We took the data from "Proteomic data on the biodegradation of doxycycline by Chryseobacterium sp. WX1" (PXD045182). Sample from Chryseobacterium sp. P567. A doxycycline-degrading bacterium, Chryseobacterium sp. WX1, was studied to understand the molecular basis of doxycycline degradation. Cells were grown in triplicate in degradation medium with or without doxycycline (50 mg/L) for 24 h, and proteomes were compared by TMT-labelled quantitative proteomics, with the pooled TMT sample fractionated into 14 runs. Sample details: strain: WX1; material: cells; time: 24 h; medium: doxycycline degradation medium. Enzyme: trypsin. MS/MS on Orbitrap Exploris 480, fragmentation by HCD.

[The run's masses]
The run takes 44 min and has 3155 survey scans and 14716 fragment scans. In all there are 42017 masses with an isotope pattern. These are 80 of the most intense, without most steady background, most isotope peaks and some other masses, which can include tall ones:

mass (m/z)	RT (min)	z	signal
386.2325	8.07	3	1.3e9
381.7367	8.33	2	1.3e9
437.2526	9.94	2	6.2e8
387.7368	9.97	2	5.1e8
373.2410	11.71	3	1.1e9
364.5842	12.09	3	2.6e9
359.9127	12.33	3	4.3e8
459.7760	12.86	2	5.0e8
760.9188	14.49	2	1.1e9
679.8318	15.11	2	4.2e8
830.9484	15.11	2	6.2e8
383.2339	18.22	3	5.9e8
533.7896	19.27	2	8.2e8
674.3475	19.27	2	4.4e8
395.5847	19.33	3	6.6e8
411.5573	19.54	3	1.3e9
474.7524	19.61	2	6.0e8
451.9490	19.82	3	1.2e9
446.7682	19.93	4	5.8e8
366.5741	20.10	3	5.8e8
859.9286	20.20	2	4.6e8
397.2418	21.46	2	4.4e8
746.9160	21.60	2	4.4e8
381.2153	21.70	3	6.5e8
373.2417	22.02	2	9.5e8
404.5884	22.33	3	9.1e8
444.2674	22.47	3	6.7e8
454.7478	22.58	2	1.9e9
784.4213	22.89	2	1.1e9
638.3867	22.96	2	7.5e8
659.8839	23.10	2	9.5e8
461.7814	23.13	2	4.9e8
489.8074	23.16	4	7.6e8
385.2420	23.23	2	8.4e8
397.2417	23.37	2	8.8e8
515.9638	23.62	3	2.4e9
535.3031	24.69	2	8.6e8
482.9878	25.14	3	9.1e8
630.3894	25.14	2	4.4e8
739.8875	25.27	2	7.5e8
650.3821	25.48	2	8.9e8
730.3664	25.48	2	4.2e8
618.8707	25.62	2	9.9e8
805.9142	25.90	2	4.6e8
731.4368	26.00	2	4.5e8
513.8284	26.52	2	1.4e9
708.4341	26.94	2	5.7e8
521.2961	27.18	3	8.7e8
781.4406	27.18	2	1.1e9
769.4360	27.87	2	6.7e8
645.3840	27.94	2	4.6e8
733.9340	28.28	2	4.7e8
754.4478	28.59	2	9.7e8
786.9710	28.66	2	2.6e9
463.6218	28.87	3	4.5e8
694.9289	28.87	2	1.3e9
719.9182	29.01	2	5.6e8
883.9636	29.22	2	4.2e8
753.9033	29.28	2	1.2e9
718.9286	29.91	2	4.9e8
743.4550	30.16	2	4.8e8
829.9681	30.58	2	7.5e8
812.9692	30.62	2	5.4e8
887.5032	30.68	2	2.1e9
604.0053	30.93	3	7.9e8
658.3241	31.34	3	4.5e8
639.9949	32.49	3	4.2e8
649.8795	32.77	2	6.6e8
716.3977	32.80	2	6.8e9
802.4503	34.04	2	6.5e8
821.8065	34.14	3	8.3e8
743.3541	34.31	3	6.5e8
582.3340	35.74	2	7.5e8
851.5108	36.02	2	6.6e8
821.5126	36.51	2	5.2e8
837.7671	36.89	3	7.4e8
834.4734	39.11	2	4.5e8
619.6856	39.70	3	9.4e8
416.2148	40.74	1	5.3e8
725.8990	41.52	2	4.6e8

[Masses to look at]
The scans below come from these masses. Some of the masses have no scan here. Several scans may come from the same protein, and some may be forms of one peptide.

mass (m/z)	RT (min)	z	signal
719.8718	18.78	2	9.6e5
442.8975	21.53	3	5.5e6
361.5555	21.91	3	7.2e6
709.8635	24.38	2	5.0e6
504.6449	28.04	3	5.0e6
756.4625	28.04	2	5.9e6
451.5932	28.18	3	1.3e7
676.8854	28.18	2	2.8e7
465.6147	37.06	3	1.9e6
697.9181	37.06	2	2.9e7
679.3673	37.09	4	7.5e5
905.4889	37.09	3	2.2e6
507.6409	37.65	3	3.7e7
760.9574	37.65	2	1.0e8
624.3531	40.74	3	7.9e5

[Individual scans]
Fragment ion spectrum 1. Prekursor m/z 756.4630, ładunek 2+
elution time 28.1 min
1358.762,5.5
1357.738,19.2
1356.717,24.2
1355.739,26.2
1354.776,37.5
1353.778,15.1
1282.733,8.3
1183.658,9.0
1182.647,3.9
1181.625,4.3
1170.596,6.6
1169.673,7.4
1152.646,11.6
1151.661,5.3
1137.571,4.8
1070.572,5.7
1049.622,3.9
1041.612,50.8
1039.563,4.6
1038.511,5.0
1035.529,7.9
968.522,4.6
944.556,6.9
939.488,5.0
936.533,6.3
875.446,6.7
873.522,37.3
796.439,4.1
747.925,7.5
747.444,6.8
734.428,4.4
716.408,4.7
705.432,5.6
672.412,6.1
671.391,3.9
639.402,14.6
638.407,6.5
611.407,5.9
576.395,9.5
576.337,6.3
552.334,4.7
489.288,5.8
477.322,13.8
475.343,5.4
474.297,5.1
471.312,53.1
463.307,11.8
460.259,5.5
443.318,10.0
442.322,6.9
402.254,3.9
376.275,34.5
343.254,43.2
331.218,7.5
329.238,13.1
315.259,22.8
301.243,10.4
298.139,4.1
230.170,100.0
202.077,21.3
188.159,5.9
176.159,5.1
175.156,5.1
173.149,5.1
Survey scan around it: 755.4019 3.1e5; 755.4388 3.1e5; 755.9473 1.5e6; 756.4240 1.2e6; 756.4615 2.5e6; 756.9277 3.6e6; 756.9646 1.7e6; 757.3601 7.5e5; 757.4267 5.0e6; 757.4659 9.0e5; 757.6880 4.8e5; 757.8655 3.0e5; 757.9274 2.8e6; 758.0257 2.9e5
Fragment ions: 376.275 [y1 +K(tmt)] | 463.307 [y2 +S] | 576.395 [y3 +L] | 705.432 [y4 +E] | 873.522 [y6 +PA] | 944.556 [y7 +A] | 1041.612 [y8 +P] | 1169.673 [y9 +Q] | 343.254 [b1 +(tmt)-I] | 471.312 [b2 +Q] | 639.402 [b4 +PA] | 936.533 [b7 +PAE] | 1049.622 [b8 +L] | 1151.661 [y9-H2O] | 1152.646 [y9-NH3] | 576.337 [y9-H2O++] | 315.259 [a1] | 443.318 [a2] | 611.407 [a4] | 298.139 [PAE internal] | 230.170 [intact tag]
Top hit: (tmt)-IQPAPAELSK(tmt)
Assignment confidence: 99%
Source protein: Class A beta-lactamase-related serine hydrolase (EU348_13100, A0A411DP40, Chryseobacterium indologenes)

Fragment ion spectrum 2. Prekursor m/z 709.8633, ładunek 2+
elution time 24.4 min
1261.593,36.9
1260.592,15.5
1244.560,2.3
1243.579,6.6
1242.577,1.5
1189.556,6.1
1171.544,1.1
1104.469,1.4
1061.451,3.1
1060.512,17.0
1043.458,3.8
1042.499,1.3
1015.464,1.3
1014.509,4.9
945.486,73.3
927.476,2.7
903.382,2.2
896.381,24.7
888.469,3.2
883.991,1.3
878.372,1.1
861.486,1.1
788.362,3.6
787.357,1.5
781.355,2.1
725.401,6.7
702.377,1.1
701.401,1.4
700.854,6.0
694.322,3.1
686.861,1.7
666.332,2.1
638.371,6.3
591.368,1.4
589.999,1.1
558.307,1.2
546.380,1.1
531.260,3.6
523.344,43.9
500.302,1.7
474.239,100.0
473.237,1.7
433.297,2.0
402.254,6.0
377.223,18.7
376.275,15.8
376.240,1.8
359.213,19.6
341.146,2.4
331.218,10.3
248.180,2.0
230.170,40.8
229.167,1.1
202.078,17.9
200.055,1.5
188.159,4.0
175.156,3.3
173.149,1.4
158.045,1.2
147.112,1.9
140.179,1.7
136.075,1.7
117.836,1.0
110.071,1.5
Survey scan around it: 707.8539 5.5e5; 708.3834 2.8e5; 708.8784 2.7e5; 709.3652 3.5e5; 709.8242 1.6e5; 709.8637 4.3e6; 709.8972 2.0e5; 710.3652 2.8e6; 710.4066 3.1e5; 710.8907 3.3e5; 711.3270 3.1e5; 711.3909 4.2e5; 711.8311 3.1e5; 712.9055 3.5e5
Fragment ions: 376.275 [y1 +K(tmt)] | 523.344 [y2 +F] | 638.371 [y3 +D] | 725.401 [y4 +S] | 888.469 [y5 +Y] | 945.486 [y6 +G] | 1060.512 [y7 +N(deam)] | 359.213 [b1 +(tmt)-E] | 474.239 [b2 +N(deam)] | 531.260 [b3 +G] | 694.322 [b4 +Y] | 781.355 [b5 +S] | 896.381 [b6 +D] | 1043.458 [b7 +F] | 927.476 [y6-H2O] | 1042.499 [y7-H2O] | 878.372 [b6-H2O] | 331.218 [a1] | 666.332 [a4] | 700.854 [precursor-H2O++] | 136.075 [immonium Y] | 230.170 [intact tag]
Top hit: (tmt)-EN(deam)GYSDFK(tmt)
Assignment confidence: 99%
Source protein: Class A beta-lactamase-related serine hydrolase (EU348_01595, A0A411DHR3, Chryseobacterium indologenes)

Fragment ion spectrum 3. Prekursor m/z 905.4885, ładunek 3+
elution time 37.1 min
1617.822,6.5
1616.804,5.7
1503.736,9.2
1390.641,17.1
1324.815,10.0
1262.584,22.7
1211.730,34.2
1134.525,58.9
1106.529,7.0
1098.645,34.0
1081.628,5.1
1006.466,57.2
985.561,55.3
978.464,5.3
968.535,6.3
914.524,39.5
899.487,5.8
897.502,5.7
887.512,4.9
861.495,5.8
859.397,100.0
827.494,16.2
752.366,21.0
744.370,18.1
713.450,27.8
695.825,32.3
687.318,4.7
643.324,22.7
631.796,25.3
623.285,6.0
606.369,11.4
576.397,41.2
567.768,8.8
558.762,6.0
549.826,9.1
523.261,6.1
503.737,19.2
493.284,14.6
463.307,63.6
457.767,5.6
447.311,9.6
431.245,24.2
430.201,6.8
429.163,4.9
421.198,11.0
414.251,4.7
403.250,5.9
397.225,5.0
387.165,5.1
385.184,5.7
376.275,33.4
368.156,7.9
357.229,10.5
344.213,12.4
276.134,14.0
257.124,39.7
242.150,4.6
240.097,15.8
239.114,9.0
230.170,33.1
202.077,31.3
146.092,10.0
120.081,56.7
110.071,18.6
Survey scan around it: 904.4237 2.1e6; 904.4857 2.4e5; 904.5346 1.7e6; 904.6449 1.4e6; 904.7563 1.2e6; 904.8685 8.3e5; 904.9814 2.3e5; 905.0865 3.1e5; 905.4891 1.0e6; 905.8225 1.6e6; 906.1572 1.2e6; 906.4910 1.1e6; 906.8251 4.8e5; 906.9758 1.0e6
Fragment ions: 376.275 [y1 +K(tmt)] | 463.307 [y2 +S] | 576.397 [y3 +L] | 713.450 [y4 +H] | 357.229 [y4++] | 827.494 [y5 +N] | 414.251 [y5++] | 914.524 [y6 +S] | 457.767 [y6++] | 985.561 [y7 +A] | 493.284 [y7++] | 1098.645 [y8 +I] | 549.826 [y8++] | 1211.730 [y9 +L] | 606.369 [y9++] | 1324.815 [y10 +I] | 344.213 [b1 +(tmt)-N] | 431.245 [b2 +S] | 643.324 [b4 +PD] | 744.370 [b5 +T] | 859.397 [b6 +D] | 1006.466 [b7 +F] | 1134.525 [b8 +Q] | 1262.584 [b9 +Q] | 1390.641 [b10 +Q] | 1503.736 [b11 +I] | 1616.804 [b12 +L] | 897.502 [y6-NH3] | 968.535 [y7-NH3] | 1081.628 [y8-NH3] | 403.250 [a2] | 1106.529 [a8] | 899.487 [precursor-H2O+++] | 242.150 [QI internal] | 257.124 [QQ internal] | 276.134 [FQ internal] | 385.184 [QQQ internal] | 429.163 [PDTD internal] | 110.071 [immonium H] | 120.081 [immonium F] | 230.170 [intact tag]
Top hit: (tmt)-NSPDTDFQQQILIASNHLSK(tmt)
Assignment confidence: 99%
Source protein: Tetratricopeptide repeat protein (EU348_20595, A0A411DST0, Chryseobacterium indologenes)

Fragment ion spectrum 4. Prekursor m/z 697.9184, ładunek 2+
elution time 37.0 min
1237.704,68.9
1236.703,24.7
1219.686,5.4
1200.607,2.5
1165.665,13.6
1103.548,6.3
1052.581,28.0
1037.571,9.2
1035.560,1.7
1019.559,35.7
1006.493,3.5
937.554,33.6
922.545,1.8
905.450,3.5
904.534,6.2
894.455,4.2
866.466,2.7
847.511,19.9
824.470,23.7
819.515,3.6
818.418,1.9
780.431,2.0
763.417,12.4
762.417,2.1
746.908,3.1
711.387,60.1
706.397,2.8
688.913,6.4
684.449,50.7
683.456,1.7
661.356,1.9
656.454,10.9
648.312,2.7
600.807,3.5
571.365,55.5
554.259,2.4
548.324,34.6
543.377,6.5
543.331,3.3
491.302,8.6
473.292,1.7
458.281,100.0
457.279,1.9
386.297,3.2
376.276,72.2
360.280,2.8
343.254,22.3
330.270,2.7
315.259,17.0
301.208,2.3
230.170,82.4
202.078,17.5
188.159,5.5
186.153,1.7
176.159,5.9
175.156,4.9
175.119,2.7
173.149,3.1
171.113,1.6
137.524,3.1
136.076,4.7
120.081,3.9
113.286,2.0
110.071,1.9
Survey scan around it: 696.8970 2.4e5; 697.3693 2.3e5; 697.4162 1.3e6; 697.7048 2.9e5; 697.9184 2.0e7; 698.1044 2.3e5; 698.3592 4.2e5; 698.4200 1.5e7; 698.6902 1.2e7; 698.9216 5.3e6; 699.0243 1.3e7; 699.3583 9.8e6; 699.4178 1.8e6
Fragment ions: 376.276 [y1 +K(tmt)] | 491.302 [y2 +D] | 548.324 [y3 +G] | 711.387 [y4 +Y] | 824.470 [y5 +I] | 937.554 [y6 +L] | 1052.581 [y7 +D] | 343.254 [b1 +(tmt)-L] | 458.281 [b2 +D] | 571.365 [b3 +L] | 684.449 [b4 +I] | 847.511 [b5 +Y] | 904.534 [b6 +G] | 1019.559 [b7 +D] | 473.292 [y2-H2O] | 1035.560 [y7-NH3] | 315.259 [a1] | 656.454 [a4] | 819.515 [a5] | 688.913 [precursor-H2O++] | 136.076 [immonium Y] | 230.170 [intact tag]
Top hit: (tmt)-LDLIYGDK(tmt)
Assignment confidence: 99%
Source protein: Class A beta-lactamase-related serine hydrolase (EU348_13100, A0A411DP40, Chryseobacterium indologenes)
Probable second peptide in the scan: (tmt)-ALEYGMPPTSGLGIGMDR (3+, m/z 698.69): 175.119 [y1] | 543.331 [b3] | 648.312 [y6] | 706.397 [b4] | 763.417 [b5] | 818.418 [y8] | 894.455 [b6] | 905.450 [y9] | 1006.493 [y10] | 1103.548 [y11] | 1200.607 [y12]

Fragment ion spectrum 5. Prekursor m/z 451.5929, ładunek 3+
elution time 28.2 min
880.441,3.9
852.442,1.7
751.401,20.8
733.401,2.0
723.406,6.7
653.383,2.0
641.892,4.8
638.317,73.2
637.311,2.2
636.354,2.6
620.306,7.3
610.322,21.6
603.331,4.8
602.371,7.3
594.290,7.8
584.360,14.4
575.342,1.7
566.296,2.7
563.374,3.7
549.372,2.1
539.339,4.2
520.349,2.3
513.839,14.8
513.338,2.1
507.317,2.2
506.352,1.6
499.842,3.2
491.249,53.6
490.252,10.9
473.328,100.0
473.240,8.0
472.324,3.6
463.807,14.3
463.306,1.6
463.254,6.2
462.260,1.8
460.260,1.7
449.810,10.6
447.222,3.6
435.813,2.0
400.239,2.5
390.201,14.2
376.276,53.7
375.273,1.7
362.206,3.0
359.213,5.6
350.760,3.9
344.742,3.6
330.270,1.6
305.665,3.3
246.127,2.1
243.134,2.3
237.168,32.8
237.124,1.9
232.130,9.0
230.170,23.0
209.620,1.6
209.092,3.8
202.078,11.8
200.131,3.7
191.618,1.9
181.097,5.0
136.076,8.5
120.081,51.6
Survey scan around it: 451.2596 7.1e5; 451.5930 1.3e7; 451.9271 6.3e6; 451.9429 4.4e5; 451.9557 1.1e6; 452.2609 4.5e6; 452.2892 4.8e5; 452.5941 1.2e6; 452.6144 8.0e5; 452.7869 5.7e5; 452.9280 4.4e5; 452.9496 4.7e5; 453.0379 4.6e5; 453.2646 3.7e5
Fragment ions: 376.276 [y1 +K(tmt)] | 473.328 [y2 +P] | 237.168 [y2++] | 602.371 [y3 +E] | 390.201 [b1 +(tmt)-C(cam)] | 491.249 [b2 +T] | 638.317 [b3 +F] | 751.401 [b4 +I] | 880.441 [b5 +E] | 584.360 [y3-H2O] | 473.240 [b2-H2O] | 620.306 [b3-H2O] | 362.206 [a1] | 463.254 [a2] | 610.322 [a3] | 723.406 [a4] | 243.134 [IE internal] | 120.081 [immonium F] | 230.170 [intact tag]
Top hit: (tmt)-C(cam)TFIEPK(tmt)
Assignment confidence: 99%
Source protein: DUF1015 domain-containing protein (EU348_21265, A0A411DT80, Chryseobacterium indologenes)

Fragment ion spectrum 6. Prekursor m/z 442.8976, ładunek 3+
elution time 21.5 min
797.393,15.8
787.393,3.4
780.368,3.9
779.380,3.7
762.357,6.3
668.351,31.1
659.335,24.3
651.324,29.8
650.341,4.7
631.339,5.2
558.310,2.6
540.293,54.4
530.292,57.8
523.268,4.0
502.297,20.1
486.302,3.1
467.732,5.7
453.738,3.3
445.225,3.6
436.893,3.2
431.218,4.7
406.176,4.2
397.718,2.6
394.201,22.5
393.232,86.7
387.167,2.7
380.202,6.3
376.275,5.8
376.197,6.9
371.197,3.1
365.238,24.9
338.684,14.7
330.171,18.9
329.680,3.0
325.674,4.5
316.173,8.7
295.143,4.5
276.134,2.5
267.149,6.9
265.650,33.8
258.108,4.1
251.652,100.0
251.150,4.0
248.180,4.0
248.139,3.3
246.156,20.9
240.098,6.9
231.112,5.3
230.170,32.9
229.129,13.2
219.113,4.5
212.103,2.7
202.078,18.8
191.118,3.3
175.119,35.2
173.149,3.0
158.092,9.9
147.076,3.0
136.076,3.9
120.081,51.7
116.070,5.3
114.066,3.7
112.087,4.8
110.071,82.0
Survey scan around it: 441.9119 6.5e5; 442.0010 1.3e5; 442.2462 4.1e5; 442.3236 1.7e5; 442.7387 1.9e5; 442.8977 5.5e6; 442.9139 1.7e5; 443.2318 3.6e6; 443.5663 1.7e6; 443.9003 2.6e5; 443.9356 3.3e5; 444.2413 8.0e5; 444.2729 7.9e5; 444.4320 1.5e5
Fragment ions: 175.119 [y1 +R] | 246.156 [y2 +A] | 540.293 [y4 +FF] | 668.351 [y5 +Q] | 797.393 [y6 +E] | 393.232 [b1 +(tmt)-Y] | 530.292 [b2 +H] | 265.650 [b2++] | 659.335 [b3 +E] | 330.171 [b3++] | 787.393 [b4 +Q] | 394.201 [b4++] | 467.732 [b5++ +F] | 158.092 [y1-NH3] | 229.129 [y2-NH3] | 376.197 [y3-NH3] | 523.268 [y4-NH3] | 651.324 [y5-NH3] | 779.380 [y6-H2O] | 780.368 [y6-NH3] | 365.238 [a1] | 502.297 [a2] | 631.339 [a3] | 436.893 [precursor-H2O+++] | 191.118 [FA-CO internal] | 219.113 [FA internal] | 240.098 [EQ-H2O internal] | 248.139 [QF-CO internal] | 258.108 [EQ internal] | 267.149 [FF-CO internal] | 276.134 [QF internal] | 295.143 [FF internal] | 110.071 [immonium H] | 112.087 [immonium R-NH3] | 120.081 [immonium F] | 136.076 [immonium Y] | 230.170 [intact tag]
Top hit: (tmt)-YHEQFFAR
Assignment confidence: 99%
Source protein: Ionic transporter y4hA (EG352_15590, A0A4U8VSH9, Chryseobacterium indologenes)

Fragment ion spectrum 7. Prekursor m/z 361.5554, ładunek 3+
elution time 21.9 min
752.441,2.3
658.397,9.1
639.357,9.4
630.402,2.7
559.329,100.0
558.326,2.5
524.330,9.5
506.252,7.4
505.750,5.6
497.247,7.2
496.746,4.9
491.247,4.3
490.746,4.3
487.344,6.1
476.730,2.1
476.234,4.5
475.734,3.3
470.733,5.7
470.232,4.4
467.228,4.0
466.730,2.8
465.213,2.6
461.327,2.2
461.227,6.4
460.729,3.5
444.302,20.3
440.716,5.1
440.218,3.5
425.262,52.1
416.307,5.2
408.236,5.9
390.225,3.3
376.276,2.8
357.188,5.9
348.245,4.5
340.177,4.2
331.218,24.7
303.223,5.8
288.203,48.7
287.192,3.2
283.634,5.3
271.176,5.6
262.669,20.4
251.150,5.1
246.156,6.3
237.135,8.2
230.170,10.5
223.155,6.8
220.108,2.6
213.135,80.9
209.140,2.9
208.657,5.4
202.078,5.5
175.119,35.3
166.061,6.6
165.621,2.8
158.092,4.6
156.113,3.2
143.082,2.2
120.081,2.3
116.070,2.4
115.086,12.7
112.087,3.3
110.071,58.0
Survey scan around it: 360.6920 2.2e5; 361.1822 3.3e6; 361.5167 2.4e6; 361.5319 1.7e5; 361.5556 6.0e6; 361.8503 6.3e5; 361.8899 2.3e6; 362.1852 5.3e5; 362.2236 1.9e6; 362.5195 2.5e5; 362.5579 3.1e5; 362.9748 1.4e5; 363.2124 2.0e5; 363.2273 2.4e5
Fragment ions: 175.119 [y1 +R] | 288.203 [y2 +I] | 425.262 [y3 +H] | 213.135 [y3++] | 524.330 [y4 +V] | 262.669 [y4++] | 639.357 [y5 +D] | 752.441 [y6 +I] | 331.218 [b1 +(tmt)-T] | 444.302 [b2 +I] | 559.329 [b3 +D] | 658.397 [b4 +V] | 158.092 [y1-NH3] | 271.176 [y2-NH3] | 408.236 [y3-NH3] | 303.223 [a1] | 416.307 [a2] | 630.402 [a4] | 209.140 [VH-CO internal] | 223.155 [HI-CO internal] | 237.135 [VH internal] | 251.150 [HI internal] | 110.071 [immonium H] | 112.087 [immonium R-NH3] | 230.170 [intact tag]
Top hit: (tmt)-TIDVHIR
Assignment confidence: 99%
Source protein: Phosphate regulon transcriptional regulatory protein PhoB (AOB46_20710, A0A0N0ZUJ8, Chryseobacterium indologenes)

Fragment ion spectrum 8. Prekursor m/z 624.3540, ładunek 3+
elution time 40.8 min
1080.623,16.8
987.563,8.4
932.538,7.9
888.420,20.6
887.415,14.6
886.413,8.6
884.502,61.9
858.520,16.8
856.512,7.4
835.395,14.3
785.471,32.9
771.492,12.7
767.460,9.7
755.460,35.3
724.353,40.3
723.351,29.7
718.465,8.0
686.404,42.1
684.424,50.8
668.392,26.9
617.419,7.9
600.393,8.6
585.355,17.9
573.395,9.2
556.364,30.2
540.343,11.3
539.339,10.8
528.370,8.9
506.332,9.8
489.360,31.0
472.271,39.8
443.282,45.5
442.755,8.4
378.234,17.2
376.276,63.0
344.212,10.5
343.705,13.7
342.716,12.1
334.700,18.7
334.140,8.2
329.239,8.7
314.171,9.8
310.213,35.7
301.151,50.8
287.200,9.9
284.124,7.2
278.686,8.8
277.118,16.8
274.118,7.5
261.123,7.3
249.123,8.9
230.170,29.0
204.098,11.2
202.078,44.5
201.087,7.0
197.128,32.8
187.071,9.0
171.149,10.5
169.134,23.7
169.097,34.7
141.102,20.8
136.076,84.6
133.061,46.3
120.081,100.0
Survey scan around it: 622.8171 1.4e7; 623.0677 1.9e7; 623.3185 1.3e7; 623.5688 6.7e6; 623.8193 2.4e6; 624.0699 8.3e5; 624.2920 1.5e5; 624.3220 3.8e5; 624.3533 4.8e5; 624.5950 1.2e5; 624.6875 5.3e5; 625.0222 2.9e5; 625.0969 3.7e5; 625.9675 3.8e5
Fragment ions: 133.061 [y1 +N] | 204.098 [y2 +A] | 301.151 [y3 +P] | 329.239 [b1 +(tmt)-V] | 443.282 [b2 +N] | 556.364 [b3 +L] | 684.424 [b4 +Q] | 755.460 [b5 +A] | 884.502 [b6 +E] | 1080.623 [b8 +PV] | 187.071 [y2-NH3] | 284.124 [y3-NH3] | 539.339 [b3-NH3] | 528.370 [a3] | 856.512 [a6] | 310.213 [PVL internal] | 136.076 [immonium Y] | 230.170 [intact tag]
Top hit: (tmt)-VNLQAEPVLLTYPAN
Assignment confidence: 99%
Source protein: DUF1015 domain-containing protein (EU348_21265, A0A411DT80, Chryseobacterium indologenes)

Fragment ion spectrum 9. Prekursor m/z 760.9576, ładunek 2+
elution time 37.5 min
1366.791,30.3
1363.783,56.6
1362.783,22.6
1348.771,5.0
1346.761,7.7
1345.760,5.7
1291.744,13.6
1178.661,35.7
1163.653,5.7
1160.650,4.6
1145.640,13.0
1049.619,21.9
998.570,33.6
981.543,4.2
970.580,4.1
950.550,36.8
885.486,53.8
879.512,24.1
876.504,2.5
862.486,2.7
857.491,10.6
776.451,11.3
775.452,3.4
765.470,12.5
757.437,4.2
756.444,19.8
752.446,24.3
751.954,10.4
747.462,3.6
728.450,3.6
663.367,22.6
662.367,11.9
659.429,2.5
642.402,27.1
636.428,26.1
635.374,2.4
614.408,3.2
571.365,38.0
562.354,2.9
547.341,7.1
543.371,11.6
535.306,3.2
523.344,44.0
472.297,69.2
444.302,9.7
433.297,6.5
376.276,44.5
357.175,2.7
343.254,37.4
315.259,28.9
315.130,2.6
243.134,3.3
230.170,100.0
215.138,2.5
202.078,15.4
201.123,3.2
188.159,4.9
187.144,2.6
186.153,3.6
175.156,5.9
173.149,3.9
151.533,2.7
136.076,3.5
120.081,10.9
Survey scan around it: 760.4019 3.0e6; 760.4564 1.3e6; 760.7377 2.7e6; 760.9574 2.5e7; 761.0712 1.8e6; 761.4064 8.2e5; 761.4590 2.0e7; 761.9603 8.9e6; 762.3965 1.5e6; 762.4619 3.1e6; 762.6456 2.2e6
Fragment ions: 376.276 [y1 +K(tmt)] | 523.344 [y2 +F] | 636.428 [y3 +I] | 765.470 [y4 +E] | 879.512 [y5 +N] | 950.550 [y6 +A] | 1049.619 [y7 +V] | 1178.661 [y8 +E] | 343.254 [b1 +(tmt)-I] | 472.297 [b2 +E] | 571.365 [b3 +V] | 642.402 [b4 +A] | 756.444 [b5 +N] | 885.486 [b6 +E] | 998.570 [b7 +I] | 1145.640 [b8 +F] | 747.462 [y4-H2O] | 862.486 [y5-NH3] | 1160.650 [y8-H2O] | 981.543 [b7-NH3] | 315.259 [a1] | 444.302 [a2] | 543.371 [a3] | 614.408 [a4] | 728.450 [a5] | 857.491 [a6] | 970.580 [a7] | 751.954 [precursor-H2O++] | 752.446 [precursor-NH3++] | 215.138 [EI-CO internal] | 243.134 [EI internal] | 315.130 [ANE internal] | 357.175 [NEI internal] | 120.081 [immonium F] | 230.170 [intact tag]
Top hit: (tmt)-IEVANEIFK(tmt)
Assignment confidence: 99%
Source protein: ATP synthase subunit delta (atpH, A0A1Z3W0T4, Chryseobacterium indologenes)

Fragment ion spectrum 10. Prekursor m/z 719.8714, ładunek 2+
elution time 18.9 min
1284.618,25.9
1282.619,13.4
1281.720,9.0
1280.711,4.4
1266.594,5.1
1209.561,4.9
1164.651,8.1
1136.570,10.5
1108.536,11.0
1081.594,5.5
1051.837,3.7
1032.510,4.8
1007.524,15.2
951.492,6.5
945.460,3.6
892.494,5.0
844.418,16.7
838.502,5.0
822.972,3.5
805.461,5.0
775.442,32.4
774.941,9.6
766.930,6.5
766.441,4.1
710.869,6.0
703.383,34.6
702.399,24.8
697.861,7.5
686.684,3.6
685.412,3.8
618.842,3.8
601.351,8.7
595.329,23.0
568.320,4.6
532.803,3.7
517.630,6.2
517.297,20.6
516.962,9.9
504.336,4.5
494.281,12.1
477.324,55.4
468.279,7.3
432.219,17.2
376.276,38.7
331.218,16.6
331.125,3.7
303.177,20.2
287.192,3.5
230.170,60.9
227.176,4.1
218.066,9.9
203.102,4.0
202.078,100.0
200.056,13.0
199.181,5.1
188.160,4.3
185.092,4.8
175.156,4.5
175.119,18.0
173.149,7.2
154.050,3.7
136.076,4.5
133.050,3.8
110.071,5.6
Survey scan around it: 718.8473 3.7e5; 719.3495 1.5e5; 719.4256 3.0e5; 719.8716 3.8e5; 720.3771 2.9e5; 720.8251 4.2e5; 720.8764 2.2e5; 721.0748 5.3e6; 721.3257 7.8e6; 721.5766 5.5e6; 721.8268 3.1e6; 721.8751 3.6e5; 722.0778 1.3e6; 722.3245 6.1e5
Fragment ions: 175.119 [y1 +R] | 303.177 [y2 +Q] | 432.219 [y3 +E] | 844.418 [y7] | 945.460 [y8 +T] | 1108.536 [y9 +Y] | 331.218 [b1 +(tmt)-T] | 494.281 [b2 +Y] | 595.329 [b3 +T] | 805.461 [b5 +PI] | 892.494 [b6 +S] | 1007.524 [b7 +D] | 1136.570 [b8 +E] | 710.869 [precursor-H2O++] | 136.076 [immonium Y] | 230.170 [intact tag]
Top hit: (tmt)-TYTPISDEQR
Assignment confidence: 99%
Source protein: N-acetyltransferase (EG352_19035, A0AAD0YZ10, Chryseobacterium indologenes)

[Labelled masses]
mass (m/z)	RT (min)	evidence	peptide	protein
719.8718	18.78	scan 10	(tmt)-TYTPISDEQR	N-acetyltransferase (A0AAD0YZ10)
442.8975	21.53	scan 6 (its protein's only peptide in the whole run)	(tmt)-YHEQFFAR	Ionic transporter y4hA (A0A4U8VSH9) (rests on one peptide)
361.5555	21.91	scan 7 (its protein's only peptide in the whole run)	(tmt)-TIDVHIR	Phosphate regulon transcriptional regulatory protein PhoB (A0A0N0ZUJ8) (rests on one peptide)
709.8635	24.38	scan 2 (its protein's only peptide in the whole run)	(tmt)-EN(deam)GYSDFK(tmt)	Class A beta-lactamase-related serine hydrolase (A0A411DHR3) (rests on one peptide)
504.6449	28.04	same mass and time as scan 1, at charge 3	(tmt)-IQPAPAELSK(tmt)	Class A beta-lactamase-related serine hydrolase (A0A411DP40)
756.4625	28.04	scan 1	(tmt)-IQPAPAELSK(tmt)	Class A beta-lactamase-related serine hydrolase (A0A411DP40)
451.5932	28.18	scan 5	(tmt)-C(cam)TFIEPK(tmt)	DUF1015 domain-containing protein (A0A411DT80)
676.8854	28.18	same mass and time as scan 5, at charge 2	(tmt)-C(cam)TFIEPK(tmt)	DUF1015 domain-containing protein (A0A411DT80)
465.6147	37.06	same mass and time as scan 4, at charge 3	(tmt)-LDLIYGDK(tmt)	Class A beta-lactamase-related serine hydrolase (A0A411DP40)
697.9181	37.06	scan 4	(tmt)-LDLIYGDK(tmt)	Class A beta-lactamase-related serine hydrolase (A0A411DP40)
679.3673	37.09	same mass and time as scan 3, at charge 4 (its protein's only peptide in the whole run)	(tmt)-NSPDTDFQQQILIASNHLSK(tmt)	Tetratricopeptide repeat protein (A0A411DST0) (rests on one peptide)
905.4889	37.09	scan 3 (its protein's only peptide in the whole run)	(tmt)-NSPDTDFQQQILIASNHLSK(tmt)	Tetratricopeptide repeat protein (A0A411DST0) (rests on one peptide)
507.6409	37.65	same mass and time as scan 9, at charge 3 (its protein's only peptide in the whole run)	(tmt)-IEVANEIFK(tmt)	atpH (rests on one peptide)
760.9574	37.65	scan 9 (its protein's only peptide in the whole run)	(tmt)-IEVANEIFK(tmt)	atpH (rests on one peptide)
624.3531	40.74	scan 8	(tmt)-VNLQAEPVLLTYPAN	DUF1015 domain-containing protein (A0A411DT80)

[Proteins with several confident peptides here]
- Scans 1 and 4: 2 peptides of Class A beta-lactamase-related serine hydrolase (EU348_13100, A0A411DP40, Chryseobacterium indologenes). These scans cover residues 176-185 and 279-286 of its 420 residues.
- Scans 5 and 8: 2 peptides of DUF1015 domain-containing protein (EU348_21265, A0A411DT80, Chryseobacterium indologenes). These scans cover residues 136-150 and 396-402 of its 414 residues.